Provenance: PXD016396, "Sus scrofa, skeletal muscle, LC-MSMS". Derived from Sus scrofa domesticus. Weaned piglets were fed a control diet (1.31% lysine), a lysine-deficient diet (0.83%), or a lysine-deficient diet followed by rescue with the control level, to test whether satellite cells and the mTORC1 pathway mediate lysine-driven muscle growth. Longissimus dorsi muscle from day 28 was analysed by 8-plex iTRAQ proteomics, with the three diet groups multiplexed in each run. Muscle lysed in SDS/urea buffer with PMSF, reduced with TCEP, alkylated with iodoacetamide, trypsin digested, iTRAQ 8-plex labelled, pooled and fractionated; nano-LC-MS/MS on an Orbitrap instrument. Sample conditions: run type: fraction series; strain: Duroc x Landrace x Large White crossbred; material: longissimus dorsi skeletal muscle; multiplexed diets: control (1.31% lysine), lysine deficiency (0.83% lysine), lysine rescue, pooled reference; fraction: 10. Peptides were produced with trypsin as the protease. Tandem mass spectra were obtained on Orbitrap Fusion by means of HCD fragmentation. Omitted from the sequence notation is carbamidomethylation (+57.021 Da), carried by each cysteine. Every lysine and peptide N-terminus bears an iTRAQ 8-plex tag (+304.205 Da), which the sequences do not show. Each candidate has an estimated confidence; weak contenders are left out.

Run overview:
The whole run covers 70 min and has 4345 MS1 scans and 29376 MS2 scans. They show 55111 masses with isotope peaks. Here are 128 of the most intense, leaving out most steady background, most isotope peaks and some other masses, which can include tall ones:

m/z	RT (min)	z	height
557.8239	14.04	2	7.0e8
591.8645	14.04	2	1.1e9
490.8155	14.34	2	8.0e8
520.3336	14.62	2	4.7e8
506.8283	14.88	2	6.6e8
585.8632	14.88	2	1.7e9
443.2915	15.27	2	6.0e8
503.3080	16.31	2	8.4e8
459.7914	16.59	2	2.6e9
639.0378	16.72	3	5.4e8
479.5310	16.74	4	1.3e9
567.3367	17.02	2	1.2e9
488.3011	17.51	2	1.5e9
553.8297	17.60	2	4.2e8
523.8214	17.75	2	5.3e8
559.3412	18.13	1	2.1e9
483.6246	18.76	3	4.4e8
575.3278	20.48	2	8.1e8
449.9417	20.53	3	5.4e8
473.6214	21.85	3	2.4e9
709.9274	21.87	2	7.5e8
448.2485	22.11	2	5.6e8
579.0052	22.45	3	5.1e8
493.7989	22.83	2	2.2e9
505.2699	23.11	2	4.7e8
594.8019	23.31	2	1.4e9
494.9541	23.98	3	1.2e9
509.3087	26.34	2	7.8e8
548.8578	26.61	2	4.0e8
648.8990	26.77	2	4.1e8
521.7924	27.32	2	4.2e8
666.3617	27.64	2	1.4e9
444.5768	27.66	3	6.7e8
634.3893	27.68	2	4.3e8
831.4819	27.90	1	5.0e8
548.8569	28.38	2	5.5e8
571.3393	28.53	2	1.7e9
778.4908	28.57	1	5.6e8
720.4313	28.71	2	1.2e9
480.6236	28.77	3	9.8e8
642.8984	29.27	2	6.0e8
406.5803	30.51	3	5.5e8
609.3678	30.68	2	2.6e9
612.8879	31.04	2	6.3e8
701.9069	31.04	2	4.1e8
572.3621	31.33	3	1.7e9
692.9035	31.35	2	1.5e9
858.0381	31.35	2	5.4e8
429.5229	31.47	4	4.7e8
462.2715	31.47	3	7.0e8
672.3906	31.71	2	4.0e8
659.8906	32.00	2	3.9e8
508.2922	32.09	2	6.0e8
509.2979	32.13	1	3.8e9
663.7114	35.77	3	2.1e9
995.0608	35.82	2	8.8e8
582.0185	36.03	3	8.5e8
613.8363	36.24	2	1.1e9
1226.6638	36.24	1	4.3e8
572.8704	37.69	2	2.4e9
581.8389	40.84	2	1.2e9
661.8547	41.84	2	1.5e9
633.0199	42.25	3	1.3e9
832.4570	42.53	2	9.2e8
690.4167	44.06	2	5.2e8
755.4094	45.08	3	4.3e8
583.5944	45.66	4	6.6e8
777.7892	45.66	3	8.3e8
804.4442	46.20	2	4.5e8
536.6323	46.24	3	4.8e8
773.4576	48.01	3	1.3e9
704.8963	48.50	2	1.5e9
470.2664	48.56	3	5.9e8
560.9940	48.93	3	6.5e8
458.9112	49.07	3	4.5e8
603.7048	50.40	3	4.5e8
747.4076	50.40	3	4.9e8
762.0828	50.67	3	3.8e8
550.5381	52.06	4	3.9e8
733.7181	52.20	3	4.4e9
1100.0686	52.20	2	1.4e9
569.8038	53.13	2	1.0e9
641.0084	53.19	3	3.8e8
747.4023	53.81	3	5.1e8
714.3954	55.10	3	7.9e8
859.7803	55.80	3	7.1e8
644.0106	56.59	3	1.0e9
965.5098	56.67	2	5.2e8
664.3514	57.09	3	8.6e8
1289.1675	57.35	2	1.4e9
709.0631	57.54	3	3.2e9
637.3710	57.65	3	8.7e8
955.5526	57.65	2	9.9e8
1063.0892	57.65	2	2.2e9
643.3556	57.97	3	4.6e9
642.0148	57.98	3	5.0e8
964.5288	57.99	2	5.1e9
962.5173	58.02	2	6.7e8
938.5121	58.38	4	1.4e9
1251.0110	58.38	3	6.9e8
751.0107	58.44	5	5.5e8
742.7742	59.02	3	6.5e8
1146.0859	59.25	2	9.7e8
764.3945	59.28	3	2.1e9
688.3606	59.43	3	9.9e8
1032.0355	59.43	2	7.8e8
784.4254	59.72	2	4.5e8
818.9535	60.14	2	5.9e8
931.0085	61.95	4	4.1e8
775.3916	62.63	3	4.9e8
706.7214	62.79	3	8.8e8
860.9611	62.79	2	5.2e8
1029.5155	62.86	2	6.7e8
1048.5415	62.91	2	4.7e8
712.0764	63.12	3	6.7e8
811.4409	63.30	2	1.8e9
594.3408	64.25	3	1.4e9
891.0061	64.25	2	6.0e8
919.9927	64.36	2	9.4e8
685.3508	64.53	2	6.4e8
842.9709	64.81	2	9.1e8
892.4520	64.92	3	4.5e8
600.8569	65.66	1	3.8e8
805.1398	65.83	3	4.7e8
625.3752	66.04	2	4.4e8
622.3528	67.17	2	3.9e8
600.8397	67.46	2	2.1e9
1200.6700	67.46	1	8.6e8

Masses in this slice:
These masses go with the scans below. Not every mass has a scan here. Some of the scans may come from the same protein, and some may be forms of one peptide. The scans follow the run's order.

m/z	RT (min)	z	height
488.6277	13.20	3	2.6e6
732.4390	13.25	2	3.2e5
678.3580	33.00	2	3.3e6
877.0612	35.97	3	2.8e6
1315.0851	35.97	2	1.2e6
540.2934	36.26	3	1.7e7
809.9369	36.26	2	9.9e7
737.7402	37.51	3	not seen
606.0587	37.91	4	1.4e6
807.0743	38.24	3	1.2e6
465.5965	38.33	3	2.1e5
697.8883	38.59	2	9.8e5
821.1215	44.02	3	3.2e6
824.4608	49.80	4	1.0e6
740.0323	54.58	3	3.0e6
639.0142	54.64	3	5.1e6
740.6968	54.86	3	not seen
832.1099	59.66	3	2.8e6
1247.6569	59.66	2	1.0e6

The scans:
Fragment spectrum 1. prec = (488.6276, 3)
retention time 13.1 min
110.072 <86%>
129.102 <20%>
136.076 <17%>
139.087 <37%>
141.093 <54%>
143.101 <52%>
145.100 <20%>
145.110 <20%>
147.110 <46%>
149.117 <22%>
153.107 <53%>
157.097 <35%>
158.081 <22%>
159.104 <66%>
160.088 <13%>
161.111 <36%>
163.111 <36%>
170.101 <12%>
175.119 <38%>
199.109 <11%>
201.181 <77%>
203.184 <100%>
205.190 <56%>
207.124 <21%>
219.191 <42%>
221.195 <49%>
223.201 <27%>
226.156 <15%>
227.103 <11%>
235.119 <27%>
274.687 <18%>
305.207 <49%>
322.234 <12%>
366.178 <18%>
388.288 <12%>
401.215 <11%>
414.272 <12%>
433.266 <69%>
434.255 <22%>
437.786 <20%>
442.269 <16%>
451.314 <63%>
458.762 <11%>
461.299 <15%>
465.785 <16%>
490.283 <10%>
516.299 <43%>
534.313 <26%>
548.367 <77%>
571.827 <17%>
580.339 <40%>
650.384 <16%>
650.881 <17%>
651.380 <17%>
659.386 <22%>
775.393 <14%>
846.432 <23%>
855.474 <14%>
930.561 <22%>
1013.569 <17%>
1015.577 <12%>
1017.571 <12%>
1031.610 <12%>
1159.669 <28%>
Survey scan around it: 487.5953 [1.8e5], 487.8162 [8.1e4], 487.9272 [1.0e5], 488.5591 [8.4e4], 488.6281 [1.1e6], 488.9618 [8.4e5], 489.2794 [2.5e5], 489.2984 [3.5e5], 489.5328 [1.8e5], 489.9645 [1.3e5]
Annotated peaks:
y1 +K 451.314
y2 +P 548.367
y2^2 274.687
y5 +PER 930.561
y5^2 465.785
y6 +T 1031.610
b1 +Q 433.266
b2 +T 534.313
b5^2 +PER 458.762
b6 +P 1013.569
b2-H2O 516.299
Interpretation: QTPERPK (confidence 90%)
Protein: Spectrin beta chain (SPTB, A0A4X1UEV8)

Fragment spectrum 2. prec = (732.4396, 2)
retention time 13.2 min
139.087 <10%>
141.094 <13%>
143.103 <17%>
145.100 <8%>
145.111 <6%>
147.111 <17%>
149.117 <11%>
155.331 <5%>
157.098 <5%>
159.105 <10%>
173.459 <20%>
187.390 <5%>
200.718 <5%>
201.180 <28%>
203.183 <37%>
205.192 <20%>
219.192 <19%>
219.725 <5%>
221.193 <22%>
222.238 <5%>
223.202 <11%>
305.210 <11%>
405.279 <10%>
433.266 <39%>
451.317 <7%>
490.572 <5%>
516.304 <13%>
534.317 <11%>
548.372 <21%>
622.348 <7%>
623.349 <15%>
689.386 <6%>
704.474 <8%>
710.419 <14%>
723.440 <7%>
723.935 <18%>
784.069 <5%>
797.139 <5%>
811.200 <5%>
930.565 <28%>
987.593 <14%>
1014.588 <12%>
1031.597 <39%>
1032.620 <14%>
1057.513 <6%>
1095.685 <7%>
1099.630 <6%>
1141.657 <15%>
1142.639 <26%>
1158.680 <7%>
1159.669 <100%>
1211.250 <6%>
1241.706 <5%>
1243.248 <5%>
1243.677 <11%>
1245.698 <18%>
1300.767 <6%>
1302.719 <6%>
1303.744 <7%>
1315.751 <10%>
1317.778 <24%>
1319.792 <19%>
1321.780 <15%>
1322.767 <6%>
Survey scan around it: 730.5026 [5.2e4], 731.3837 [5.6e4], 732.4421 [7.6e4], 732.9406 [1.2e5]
The same neutral mass as scan 1, at another charge and at about the same time. Recurring here: scan 1's b1, b2, y1, y2, y5 and y6.
Annotated peaks:
y1 +K 451.317
y2 +P 548.372
y3 +R 704.474
y5 +PE 930.565
y6 +T 1031.597
y6^2 516.304
b1 +Q 433.266
b2 +T 534.317
y6-NH3 1014.588
a1 405.279
precursor-H2O^2 723.440
precursor-NH3^2 723.935
tag ion 305.210
Interpretation: QTPERPK (confidence 85%); alternatively anything else (confidence 15%)
Protein: Spectrin beta chain (SPTB, A0A4X1UEV8)

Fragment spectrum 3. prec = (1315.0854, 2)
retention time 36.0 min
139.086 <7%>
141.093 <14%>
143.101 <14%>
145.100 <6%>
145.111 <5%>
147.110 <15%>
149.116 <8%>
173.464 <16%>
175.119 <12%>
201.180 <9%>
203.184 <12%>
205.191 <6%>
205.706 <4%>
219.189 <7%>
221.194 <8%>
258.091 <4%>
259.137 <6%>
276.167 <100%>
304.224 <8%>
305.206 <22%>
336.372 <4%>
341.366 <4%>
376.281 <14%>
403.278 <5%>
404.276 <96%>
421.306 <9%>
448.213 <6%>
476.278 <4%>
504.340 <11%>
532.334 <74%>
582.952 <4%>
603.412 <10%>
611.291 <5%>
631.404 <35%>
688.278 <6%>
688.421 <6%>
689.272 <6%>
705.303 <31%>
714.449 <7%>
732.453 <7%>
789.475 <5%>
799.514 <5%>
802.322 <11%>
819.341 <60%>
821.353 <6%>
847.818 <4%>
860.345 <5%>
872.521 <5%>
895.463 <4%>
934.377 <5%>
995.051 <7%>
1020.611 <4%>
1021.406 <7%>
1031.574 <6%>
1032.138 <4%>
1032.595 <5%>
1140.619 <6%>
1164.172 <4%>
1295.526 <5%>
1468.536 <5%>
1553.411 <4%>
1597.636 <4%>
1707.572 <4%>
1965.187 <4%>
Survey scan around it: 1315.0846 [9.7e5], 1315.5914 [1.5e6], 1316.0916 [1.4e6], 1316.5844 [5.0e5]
Annotated peaks:
y1 +R 175.119
y2 +T 276.167
y4 +GD 448.213
y6 +PC 705.303
y7 +N 819.341
y8 +D 934.377
y9 +S 1021.406
b1 +V 404.276
b2 +Q 532.334
b3 +V 631.404
b4 +T 732.453
b5 +G 789.475
b7 +QN 1031.574
y2-NH3 259.137
y6-NH3 688.278
y7-NH3 802.322
y15-H2O^2 847.818
b4-H2O 714.449
a1 376.281
a2 504.340
a3 603.412
internal-PC 258.091
Interpretation: VQVTGQNMGCQTSDNPCGDTR (confidence 99%)
Protein: Beta-sarcoglycan (A0A4X1UEQ5)

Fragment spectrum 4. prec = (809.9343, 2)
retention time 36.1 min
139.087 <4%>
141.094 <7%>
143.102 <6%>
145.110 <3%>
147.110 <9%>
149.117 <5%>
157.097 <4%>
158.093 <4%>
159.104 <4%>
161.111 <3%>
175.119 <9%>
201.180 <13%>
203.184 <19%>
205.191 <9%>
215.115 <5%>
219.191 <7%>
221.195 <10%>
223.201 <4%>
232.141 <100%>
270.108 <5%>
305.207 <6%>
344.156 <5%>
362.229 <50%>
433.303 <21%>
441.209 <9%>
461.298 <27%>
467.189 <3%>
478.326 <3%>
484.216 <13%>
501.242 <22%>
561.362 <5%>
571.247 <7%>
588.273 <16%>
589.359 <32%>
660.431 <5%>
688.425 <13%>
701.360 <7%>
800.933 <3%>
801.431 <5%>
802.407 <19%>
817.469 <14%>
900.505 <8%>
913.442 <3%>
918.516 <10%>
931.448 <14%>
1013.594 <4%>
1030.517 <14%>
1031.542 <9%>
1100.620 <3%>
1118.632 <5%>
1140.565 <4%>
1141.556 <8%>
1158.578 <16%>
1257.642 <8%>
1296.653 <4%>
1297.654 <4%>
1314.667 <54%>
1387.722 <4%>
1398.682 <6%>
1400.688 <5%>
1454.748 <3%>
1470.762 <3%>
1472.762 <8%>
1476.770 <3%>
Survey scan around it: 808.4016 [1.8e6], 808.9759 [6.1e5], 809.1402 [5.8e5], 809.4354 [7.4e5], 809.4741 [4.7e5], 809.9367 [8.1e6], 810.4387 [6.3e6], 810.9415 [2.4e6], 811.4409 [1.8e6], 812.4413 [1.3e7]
Annotated peaks:
y1 +R 175.119
y2 +G 232.141
y5 +PGD 501.242
y6 +S 588.273
y7 +I 701.360
y8 +T 802.407
y9 +E 931.448
y10 +V 1030.517
y11 +Q 1158.578
y12 +V 1257.642
b1 +G 362.229
b2 +V 461.298
b3 +Q 589.359
b4 +V 688.425
b5 +E 817.469
b6 +T 918.516
b8 +IS 1118.632
b11 +PGD 1387.722
y1-NH3 158.093
y2-NH3 215.115
y5-NH3 484.216
y6-NH3 571.247
y9-H2O 913.442
y11-H2O 1140.565
y11-NH3 1141.556
b6-H2O 900.505
b7-H2O 1013.594
b8-H2O 1100.620
a2 433.303
a3 561.362
a4 660.431
precursor-H2O^2 800.933
precursor-NH3^2 801.431
internal-PGD 270.108
Interpretation: GVQVETISPGDGR (confidence 99%)
Protein: peptidylprolyl isomerase (FKBP1A, Q2VTP6)

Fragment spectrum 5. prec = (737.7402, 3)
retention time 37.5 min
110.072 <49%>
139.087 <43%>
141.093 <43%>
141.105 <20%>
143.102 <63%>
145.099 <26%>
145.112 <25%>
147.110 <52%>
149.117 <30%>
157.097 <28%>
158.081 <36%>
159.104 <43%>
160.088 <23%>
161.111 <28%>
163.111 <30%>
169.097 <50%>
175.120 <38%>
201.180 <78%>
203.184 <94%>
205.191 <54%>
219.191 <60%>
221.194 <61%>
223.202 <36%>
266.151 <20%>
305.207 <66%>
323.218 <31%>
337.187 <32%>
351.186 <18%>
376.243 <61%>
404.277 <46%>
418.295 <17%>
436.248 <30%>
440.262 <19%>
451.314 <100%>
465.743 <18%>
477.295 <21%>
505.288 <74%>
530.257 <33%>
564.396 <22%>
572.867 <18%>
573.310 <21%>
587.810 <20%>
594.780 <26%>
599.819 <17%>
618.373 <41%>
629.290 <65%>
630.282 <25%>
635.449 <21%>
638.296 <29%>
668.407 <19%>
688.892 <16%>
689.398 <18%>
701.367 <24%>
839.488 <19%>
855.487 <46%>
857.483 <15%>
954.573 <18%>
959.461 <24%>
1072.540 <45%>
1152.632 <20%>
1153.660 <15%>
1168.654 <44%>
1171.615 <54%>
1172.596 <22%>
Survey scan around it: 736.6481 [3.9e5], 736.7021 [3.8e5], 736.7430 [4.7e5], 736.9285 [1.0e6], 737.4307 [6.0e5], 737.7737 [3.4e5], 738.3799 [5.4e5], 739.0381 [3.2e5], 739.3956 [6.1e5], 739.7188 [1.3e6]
Annotated peaks:
y1 +K 451.314
y2 +I 564.396
b1 +M 436.248
b2 +H 573.310
b3 +Q 701.367
b3^2 351.186
b5^2 +TQ 465.743
b6^2 +E 530.257
b7^2 +E 594.780
b8^2 +S 638.296
b8-H2O^2 629.290
imm. H 110.072
Interpretation: MHQTQEESVVTAIK with an M+2 precursor (confidence 99%)
Protein: Xin actin binding repeat containing 2 (XIRP2, A0A8D0TZ24)

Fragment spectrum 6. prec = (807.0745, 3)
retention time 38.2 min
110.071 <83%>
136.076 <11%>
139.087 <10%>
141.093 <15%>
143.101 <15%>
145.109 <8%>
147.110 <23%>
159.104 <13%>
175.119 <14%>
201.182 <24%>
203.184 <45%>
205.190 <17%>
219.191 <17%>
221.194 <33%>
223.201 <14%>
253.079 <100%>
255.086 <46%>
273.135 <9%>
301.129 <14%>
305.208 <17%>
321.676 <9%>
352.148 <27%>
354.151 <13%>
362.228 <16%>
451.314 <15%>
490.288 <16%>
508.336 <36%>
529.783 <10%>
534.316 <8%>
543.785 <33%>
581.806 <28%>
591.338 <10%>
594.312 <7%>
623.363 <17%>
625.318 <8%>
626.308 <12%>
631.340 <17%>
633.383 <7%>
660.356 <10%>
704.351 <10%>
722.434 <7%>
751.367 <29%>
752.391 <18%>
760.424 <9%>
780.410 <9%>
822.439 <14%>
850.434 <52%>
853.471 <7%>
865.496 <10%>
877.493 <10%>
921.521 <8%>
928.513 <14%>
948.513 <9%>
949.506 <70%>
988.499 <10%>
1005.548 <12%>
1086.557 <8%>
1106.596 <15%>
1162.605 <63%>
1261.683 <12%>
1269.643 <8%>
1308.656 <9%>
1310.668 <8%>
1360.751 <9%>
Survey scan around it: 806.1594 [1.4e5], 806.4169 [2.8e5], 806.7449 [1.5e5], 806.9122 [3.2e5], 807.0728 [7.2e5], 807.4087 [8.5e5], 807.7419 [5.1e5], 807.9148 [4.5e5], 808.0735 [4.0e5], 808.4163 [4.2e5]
Annotated peaks:
y1 +K 451.314
y2 +G 508.336
y3 +D 623.363
y5 +LE 865.496
b1 +G 362.228
b2 +Q 490.288
b3 +T 591.338
b4 +C 751.367
b5 +V 850.434
b6 +V 949.506
b7 +H 1086.557
b7^2 543.785
b8^2 +Y 625.318
b10^2 +TG 704.351
y7-CH4SO 1005.548
y8-CH4SO 1106.596
a5 822.439
imm. H 110.071
imm. Y 136.076
tag ion 305.208
Interpretation: GQTCVVHYTGM[Oxidation]LEDGK (confidence 99%)
Protein: peptidylprolyl isomerase (FKBP1A, Q2VTP6)

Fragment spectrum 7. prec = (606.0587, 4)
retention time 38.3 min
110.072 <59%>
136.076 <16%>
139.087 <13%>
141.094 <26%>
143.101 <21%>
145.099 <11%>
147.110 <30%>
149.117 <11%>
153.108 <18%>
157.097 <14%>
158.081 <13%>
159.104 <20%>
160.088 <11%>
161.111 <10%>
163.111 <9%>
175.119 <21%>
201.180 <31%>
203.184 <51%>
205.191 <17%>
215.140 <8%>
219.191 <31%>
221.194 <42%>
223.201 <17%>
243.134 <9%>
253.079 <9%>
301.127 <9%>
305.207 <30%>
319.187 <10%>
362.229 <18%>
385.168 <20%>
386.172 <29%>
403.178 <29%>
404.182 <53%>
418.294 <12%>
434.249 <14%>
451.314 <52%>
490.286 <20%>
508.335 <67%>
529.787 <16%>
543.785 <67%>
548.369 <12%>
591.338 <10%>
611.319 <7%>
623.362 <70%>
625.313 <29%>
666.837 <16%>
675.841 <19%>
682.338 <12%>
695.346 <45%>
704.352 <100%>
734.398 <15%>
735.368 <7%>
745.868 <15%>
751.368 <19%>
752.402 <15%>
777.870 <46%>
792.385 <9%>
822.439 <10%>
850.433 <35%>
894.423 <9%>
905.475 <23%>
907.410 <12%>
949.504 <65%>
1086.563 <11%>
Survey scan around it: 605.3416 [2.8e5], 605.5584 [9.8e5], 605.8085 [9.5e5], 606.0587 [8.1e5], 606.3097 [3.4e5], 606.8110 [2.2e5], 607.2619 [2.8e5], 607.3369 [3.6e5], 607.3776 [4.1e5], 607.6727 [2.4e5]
Annotated peaks:
y1 +K 451.314
y2 +G 508.335
y3 +D 623.362
y4 +E 752.402
b1 +G 362.229
b2 +Q 490.286
b3 +T 591.338
b4 +C 751.368
b5 +V 850.433
b6 +V 949.504
b7 +H 1086.563
b7^2 543.785
b8^2 +Y 625.313
b9^2 +T 675.841
b10^2 +G 704.352
b11^2 +M[Oxidation] 777.870
y4-H2O 734.398
y4-NH3 735.368
b9-H2O^2 666.837
b10-H2O^2 695.346
a5 822.439
internal-LE-CO 215.140
internal-LE 243.134
internal-HY 301.127
imm. H 110.072
imm. Y 136.076
Interpretation: GQTCVVHYTGM[Oxidation]LEDGK with an M+2 precursor (confidence 99%)
Protein: peptidylprolyl isomerase (FKBP1A, Q2VTP6)

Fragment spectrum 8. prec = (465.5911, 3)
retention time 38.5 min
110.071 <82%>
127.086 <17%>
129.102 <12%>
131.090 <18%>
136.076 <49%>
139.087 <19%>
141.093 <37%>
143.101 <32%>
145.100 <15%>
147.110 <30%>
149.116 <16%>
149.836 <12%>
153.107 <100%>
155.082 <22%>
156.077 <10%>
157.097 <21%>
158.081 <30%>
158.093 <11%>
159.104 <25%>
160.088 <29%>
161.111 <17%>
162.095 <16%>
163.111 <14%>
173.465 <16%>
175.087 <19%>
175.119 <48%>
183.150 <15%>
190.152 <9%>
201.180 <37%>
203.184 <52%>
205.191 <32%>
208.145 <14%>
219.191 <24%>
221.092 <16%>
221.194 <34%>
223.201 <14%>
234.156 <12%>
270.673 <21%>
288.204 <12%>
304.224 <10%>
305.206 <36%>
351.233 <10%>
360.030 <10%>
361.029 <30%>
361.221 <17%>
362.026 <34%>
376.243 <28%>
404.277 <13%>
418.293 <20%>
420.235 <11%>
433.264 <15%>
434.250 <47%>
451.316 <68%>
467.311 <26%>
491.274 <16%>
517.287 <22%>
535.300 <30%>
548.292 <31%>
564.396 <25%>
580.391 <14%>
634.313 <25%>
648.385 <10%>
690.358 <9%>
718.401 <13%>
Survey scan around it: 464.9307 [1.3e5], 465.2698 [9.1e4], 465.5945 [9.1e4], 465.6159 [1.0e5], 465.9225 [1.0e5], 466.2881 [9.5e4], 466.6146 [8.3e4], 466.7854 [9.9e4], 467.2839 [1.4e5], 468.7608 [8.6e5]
Annotated peaks:
y1 +R 175.119
y3 +VS 361.221
y6 +GTD 634.313
b1 +E 434.250
b2 +T 535.300
b3 +I 648.385
y1-NH3 158.093
b2-H2O 517.287
Interpretation: ETIIGTDVSR (confidence 90%)
Protein: Xin actin binding repeat containing 2 (XIRP2, A0A8D0TZ24)

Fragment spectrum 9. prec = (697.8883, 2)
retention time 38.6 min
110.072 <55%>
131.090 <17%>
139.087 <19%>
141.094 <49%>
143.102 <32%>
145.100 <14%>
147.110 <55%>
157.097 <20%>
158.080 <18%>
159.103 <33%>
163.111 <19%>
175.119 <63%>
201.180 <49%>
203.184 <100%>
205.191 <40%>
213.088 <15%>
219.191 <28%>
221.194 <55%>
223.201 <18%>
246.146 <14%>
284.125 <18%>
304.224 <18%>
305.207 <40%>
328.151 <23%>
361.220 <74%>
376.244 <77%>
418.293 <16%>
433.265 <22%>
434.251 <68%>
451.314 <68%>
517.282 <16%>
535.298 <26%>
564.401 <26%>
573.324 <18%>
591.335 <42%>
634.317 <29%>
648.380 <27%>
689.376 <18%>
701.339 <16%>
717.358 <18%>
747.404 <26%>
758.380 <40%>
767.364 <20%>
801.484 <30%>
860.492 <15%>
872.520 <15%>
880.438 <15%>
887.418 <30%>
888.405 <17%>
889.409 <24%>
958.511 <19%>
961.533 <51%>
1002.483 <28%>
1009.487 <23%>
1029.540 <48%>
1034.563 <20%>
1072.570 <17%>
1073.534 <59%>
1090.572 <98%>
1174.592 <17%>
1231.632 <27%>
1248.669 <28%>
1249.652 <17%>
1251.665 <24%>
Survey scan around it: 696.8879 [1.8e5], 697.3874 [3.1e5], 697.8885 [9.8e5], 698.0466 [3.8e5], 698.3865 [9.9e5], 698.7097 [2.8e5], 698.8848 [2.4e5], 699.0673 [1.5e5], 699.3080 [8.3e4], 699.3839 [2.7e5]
The same neutral mass as scan 8, in a different charge state and at about the same time. Shared peaks include scan 8's b1, b2, b3, y1, y3 and y6.
Annotated peaks:
y1 +R 175.119
y3 +VS 361.220
y6 +GTD 634.317
y7 +I 747.404
y8 +I 860.492
y9 +T 961.533
b1 +E 434.251
b2 +T 535.298
b3 +I 648.380
b7 1034.563
precursor-NH3^2 689.376
Interpretation: ETIIGTDVSR (confidence 99%)
Protein: Xin actin binding repeat containing 2 (XIRP2, A0A8D0TZ24)

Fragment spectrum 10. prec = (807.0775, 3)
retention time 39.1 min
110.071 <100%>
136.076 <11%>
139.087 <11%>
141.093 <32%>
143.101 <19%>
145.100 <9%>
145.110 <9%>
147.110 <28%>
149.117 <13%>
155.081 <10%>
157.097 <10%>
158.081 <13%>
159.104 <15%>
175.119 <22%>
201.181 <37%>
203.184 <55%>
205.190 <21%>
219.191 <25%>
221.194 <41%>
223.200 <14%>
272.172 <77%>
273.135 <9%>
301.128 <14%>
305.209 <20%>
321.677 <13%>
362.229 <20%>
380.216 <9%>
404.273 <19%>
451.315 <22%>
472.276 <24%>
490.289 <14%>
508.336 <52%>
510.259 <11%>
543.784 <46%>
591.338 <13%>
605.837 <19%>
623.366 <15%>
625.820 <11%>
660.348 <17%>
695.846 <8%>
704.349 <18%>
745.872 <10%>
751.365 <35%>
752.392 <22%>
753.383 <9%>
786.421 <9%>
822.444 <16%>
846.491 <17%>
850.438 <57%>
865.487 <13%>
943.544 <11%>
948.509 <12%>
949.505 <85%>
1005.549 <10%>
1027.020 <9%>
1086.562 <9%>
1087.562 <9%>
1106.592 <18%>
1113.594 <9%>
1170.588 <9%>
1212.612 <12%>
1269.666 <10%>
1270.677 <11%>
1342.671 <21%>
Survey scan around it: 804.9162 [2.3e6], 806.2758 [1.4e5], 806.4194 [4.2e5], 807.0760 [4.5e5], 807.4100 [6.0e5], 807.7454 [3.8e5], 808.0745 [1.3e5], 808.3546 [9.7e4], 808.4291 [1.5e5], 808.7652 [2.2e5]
Same precursor as scan 6. Recurring here: that scan's b6, b7, b7^2, b10^2, y1, y2, y3 and y5.
Annotated peaks:
y1 +K 451.315
y2 +G 508.336
y3 +D 623.366
y5 +LE 865.487
y8 +TGM[Oxidation] 1170.588
b1 +G 362.229
b2 +Q 490.289
b3 +T 591.338
b4 +C 751.365
b5 +V 850.438
b6 +V 949.505
b7 +H 1086.562
b7^2 543.784
b10^2 +YTG 704.349
y7-CH4SO 1005.549
y8-CH4SO 1106.592
b2-H2O 472.276
a5 822.444
internal-HY-CO 273.135
internal-HY 301.128
imm. H 110.071
imm. Y 136.076
tag ion 305.209
b7 13C 1087.562
Interpretation: GQTCVVHYTGM[Oxidation]LEDGK (confidence 99%)
Protein: peptidylprolyl isomerase (FKBP1A, Q2VTP6)

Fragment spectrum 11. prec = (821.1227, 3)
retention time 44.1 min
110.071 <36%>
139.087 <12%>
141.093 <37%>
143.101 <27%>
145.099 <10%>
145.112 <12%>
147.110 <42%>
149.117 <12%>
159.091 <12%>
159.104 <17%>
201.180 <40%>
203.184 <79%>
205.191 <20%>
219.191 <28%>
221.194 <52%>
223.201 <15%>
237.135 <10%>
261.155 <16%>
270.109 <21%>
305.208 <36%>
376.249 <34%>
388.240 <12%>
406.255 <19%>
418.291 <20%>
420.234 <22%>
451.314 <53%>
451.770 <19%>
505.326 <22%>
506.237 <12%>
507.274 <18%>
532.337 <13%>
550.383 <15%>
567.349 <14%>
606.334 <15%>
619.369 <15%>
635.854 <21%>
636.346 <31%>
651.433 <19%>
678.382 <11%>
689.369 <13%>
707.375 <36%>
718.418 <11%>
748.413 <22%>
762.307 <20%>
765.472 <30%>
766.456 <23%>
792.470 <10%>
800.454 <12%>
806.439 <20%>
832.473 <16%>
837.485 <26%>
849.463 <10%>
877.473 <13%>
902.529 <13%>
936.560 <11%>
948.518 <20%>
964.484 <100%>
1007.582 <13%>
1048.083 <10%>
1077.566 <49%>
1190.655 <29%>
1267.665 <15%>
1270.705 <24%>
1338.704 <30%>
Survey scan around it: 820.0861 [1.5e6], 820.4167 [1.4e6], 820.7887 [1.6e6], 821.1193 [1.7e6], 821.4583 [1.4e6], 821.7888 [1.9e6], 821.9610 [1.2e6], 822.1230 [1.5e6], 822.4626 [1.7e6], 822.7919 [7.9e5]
Annotated peaks:
y1 +K 451.314
y2 +V 550.383
y3 +T 651.433
y4 +N 765.472
y5 +H 902.529
y5^2 451.770
y9 1270.705
y9^2 635.854
y12^2 +DII 806.439
b1 +T 406.255
b2 +V 505.326
b3 +N 619.369
b4 +E 748.413
b5 +T 849.463
b6 +D 964.484
b7 +I 1077.566
b8 +I 1190.655
internal-PGD 270.109
imm. H 110.071
Interpretation: TVNETDIIPGDVHNTVK with an M+1 precursor (confidence 99%)
Protein: Xin actin binding repeat containing 2 (XIRP2, A0A8D0TZ24)

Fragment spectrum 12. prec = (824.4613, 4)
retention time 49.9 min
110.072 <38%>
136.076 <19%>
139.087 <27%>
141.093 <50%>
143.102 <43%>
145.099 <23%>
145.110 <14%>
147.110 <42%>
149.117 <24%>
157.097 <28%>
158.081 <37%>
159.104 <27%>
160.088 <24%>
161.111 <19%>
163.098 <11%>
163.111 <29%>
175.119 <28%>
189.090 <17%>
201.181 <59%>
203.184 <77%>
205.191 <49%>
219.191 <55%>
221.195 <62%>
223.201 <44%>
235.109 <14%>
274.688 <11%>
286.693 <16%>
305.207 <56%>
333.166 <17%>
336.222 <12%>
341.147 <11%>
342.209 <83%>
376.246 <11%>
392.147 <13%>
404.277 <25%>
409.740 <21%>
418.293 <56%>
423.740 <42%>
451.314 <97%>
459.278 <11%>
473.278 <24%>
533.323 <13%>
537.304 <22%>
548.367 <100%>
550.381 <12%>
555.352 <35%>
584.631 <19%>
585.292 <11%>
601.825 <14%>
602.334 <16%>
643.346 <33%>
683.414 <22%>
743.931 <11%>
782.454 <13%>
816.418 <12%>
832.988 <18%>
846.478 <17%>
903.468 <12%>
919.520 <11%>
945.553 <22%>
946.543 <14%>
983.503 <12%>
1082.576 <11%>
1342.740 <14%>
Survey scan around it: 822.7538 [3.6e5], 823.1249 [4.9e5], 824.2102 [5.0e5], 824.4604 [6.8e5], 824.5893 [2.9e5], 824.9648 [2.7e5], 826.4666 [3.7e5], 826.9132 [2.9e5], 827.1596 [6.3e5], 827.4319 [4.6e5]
Annotated peaks:
y1 +K 451.314
y2 +P 548.367
y2^2 274.688
y8^2 782.454
y9^2 +T 832.988
b1 +L 418.293
b2 +H 555.352
b3 +Q 683.414
b3^2 342.209
b4 +Y 846.478
b4^2 423.740
b5 +V 945.553
b5^2 473.278
b6^2 +Q 537.304
b7^2 +E 601.825
b8-H2O^2 643.346
internal-PKDEE 903.468
imm. H 110.072
imm. Y 136.076
Interpretation: LHQYVQETVIDTPKDEEIPK (confidence 99%)
Protein: Xin actin binding repeat containing 2 (XIRP2, A0A8D0TZ24)

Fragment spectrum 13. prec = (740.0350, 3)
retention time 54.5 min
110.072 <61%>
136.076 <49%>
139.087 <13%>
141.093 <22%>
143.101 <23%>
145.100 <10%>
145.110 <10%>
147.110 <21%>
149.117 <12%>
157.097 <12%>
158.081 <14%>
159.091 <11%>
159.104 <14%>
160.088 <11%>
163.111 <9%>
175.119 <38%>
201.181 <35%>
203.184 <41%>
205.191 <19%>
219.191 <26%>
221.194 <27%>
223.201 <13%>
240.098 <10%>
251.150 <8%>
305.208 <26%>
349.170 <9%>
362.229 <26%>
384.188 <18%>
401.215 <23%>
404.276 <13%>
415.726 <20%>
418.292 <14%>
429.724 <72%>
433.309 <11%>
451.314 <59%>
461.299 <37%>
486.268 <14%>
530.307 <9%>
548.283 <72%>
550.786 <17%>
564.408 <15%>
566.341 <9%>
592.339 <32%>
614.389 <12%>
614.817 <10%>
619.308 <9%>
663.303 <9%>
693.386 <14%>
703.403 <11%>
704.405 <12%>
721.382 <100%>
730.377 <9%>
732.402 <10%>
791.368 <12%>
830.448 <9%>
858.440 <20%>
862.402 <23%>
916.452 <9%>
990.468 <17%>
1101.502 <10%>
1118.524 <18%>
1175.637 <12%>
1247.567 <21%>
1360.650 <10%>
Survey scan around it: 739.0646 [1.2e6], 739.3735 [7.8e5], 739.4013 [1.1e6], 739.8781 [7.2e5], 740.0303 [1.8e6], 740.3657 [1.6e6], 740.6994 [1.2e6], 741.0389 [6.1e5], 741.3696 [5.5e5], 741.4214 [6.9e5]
Annotated peaks:
y1 +R 175.119
y3 +PE 401.215
y4 +F 548.283
y5 +D 663.303
y6 +Q 791.368
y7 +A 862.402
y8 +Q 990.468
y9 +Q 1118.524
y10 +E 1247.567
y11 +L 1360.650
b1 +G 362.229
b2 +V 461.299
b3 +M 592.339
b4 +E 721.382
b5 +H 858.440
b5^2 429.724
b6^2 +L 486.268
b7^2 +E 550.786
b8^2 +Q 614.817
y3-NH3 384.188
y9-NH3 1101.502
a2 433.309
a4 693.386
a5 830.448
internal-HL 251.150
imm. H 110.072
Interpretation: GVMEHLEQQAQDFPER (confidence 99%)
Protein: Spectrin beta chain (SPTB, A0A4X1UEV8)

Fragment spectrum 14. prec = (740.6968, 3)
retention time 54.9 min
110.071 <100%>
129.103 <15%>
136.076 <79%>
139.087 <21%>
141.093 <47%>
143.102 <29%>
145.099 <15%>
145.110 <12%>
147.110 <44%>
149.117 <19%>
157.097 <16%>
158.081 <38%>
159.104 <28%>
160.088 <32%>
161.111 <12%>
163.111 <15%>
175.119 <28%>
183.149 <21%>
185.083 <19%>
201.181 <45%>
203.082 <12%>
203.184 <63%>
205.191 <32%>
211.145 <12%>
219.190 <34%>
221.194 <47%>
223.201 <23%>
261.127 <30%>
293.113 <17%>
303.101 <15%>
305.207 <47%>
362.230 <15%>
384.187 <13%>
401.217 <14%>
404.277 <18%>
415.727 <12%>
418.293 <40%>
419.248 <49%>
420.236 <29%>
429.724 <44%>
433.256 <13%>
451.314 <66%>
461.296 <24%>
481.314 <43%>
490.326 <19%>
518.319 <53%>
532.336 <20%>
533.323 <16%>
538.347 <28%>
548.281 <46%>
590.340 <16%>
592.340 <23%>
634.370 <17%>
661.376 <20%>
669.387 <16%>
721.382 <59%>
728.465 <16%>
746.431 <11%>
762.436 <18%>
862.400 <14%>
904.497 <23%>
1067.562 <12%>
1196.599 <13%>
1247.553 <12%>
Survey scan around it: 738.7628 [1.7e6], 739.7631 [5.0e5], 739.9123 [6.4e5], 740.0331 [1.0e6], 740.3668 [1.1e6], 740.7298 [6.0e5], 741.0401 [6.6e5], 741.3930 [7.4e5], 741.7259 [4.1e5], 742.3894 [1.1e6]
Annotated peaks:
y1 +R 175.119
y3 +PE 401.217
y4 +F 548.281
y7 +AQD 862.400
y10 +EQQ 1247.553
b1 +G 362.230
b2 +V 461.296
b3 +M 592.340
b4 +E 721.382
b5^2 +H 429.724
y3-NH3 384.187
imm. H 110.071
Interpretation: GVMEHLEQQAQDFPER with an M+2 precursor (confidence 98%)
Protein: Spectrin beta chain (SPTB, A0A4X1UEV8)

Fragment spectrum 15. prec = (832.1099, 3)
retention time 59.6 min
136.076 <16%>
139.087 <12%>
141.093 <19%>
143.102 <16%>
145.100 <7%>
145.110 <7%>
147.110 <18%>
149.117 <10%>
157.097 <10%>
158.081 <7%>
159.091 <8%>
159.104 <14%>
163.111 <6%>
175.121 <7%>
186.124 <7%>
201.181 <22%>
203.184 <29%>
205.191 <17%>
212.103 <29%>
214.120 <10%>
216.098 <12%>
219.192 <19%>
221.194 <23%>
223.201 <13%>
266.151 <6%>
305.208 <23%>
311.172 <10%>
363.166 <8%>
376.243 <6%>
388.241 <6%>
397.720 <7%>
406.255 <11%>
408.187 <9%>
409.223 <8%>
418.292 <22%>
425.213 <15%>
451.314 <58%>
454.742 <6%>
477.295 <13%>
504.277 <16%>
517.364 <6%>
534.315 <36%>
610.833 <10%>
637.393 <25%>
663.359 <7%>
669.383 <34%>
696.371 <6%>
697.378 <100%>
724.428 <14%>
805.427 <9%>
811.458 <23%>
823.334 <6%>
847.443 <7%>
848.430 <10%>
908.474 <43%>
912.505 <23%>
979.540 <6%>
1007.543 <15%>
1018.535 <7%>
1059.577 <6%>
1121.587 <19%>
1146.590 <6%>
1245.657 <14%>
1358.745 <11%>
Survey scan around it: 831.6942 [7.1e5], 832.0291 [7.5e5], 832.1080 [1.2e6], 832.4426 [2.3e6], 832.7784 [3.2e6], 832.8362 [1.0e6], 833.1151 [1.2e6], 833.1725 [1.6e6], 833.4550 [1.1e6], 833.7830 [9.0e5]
Annotated peaks:
y1 +K 451.314
y2 +W 637.393
y3 +S 724.428
y4 +S 811.458
y5 +T 912.505
y6 +F 1059.577
b1 +T 406.255
b2 +A 477.295
b3 +G 534.315
b4 +Y 697.378
b6 +PN 908.474
b7 +V 1007.543
b8 +N 1121.587
y4-NH3^2 397.720
a4 669.383
a7 979.540
internal-NV-CO 186.124
internal-PN 212.103
internal-NV 214.120
internal-TN 216.098
internal-PNV 311.172
internal-TNF 363.166
internal-PNVN 425.213
imm. Y 136.076
imm. W 159.091
Interpretation: TAGYPNVNVTNFTSSWK (confidence 99%)
Protein: Spectrin beta chain (SPTB, A0A4X1UEV8)

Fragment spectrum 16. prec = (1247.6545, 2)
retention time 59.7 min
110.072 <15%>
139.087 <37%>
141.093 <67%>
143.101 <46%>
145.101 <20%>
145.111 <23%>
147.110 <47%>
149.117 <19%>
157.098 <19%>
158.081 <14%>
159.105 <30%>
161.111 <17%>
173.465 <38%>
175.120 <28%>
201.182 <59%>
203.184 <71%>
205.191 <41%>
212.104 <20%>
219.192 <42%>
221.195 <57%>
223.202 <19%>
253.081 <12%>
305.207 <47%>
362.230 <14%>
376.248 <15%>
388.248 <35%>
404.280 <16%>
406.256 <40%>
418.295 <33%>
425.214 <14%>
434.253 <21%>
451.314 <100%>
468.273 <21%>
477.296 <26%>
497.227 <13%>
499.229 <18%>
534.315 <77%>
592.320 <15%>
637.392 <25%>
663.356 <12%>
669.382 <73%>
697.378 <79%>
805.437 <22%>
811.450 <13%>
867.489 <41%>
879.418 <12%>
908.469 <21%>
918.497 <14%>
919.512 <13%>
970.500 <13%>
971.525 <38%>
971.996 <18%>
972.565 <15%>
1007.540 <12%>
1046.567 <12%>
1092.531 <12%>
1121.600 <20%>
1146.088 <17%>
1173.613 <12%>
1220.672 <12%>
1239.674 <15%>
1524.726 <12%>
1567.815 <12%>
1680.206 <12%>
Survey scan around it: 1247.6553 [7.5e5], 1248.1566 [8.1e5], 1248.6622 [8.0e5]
The same neutral mass as scan 15, in a different charge state and at about the same time. Recurring here: that scan's b3, b4, b6, b7, b8, y1, y2 and y4.
Annotated peaks:
y1 +K 451.314
y2 +W 637.392
y4 +SS 811.450
y7 +NFT 1173.613
b1 +T 406.256
b2 +A 477.296
b3 +G 534.315
b4 +Y 697.378
b6 +PN 908.469
b7 +V 1007.540
b8 +N 1121.600
b9 +V 1220.672
y14-H2O^2 971.996
a4 669.382
internal-PNVN 425.214
Interpretation: TAGYPNVNVTNFTSSWK (confidence 99%)
Protein: Spectrin beta chain (SPTB, A0A4X1UEV8)

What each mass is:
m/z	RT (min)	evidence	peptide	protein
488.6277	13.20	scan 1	QTPERPK	SPTB
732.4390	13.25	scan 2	QTPERPK	SPTB
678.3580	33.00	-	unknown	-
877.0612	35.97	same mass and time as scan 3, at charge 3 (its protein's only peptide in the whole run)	VQVTGQNMGCQTSDNPCGDTR	Beta-sarcoglycan (A0A4X1UEQ5) (rests on one peptide)
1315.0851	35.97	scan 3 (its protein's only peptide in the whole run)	VQVTGQNMGCQTSDNPCGDTR	Beta-sarcoglycan (A0A4X1UEQ5) (rests on one peptide)
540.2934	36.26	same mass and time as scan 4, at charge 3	GVQVETISPGDGR	FKBP1A
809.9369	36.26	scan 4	GVQVETISPGDGR	FKBP1A
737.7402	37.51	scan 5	MHQTQEESVVTAIK with an M+2 precursor	XIRP2
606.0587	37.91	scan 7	GQTCVVHYTGM[Oxidation]LEDGK with an M+2 precursor	FKBP1A
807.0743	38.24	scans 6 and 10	GQTCVVHYTGM[Oxidation]LEDGK	FKBP1A
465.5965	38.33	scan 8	ETIIGTDVSR	XIRP2
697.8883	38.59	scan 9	ETIIGTDVSR	XIRP2
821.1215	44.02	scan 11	TVNETDIIPGDVHNTVK with an M+1 precursor	XIRP2
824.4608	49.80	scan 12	LHQYVQETVIDTPKDEEIPK	XIRP2
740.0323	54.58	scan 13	GVMEHLEQQAQDFPER	SPTB
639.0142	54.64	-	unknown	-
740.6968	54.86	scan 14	GVMEHLEQQAQDFPER with an M+2 precursor	SPTB
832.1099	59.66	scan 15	TAGYPNVNVTNFTSSWK	SPTB
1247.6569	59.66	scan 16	TAGYPNVNVTNFTSSWK	SPTB

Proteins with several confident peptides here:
- Scans 1, 2, 13, 14, 15 and 16: 3 peptides of Spectrin beta chain (SPTB, A0A4X1UEV8). These scans cover residues 281-297, 901-916 and 2184-2190 of its 2434 residues.
- Scans 4, 6, 7 and 10: 2 peptides of peptidylprolyl isomerase (FKBP1A, Q2VTP6). These scans cover residues 134-146 and 152-167 of its 240 residues.
- Scans 5, 8, 9, 11 and 12: 4 peptides of Xin actin binding repeat containing 2 (XIRP2, A0A8D0TZ24). These scans cover residues 338-357, 667-680, 830-839 and 1801-1817 of its 3538 residues.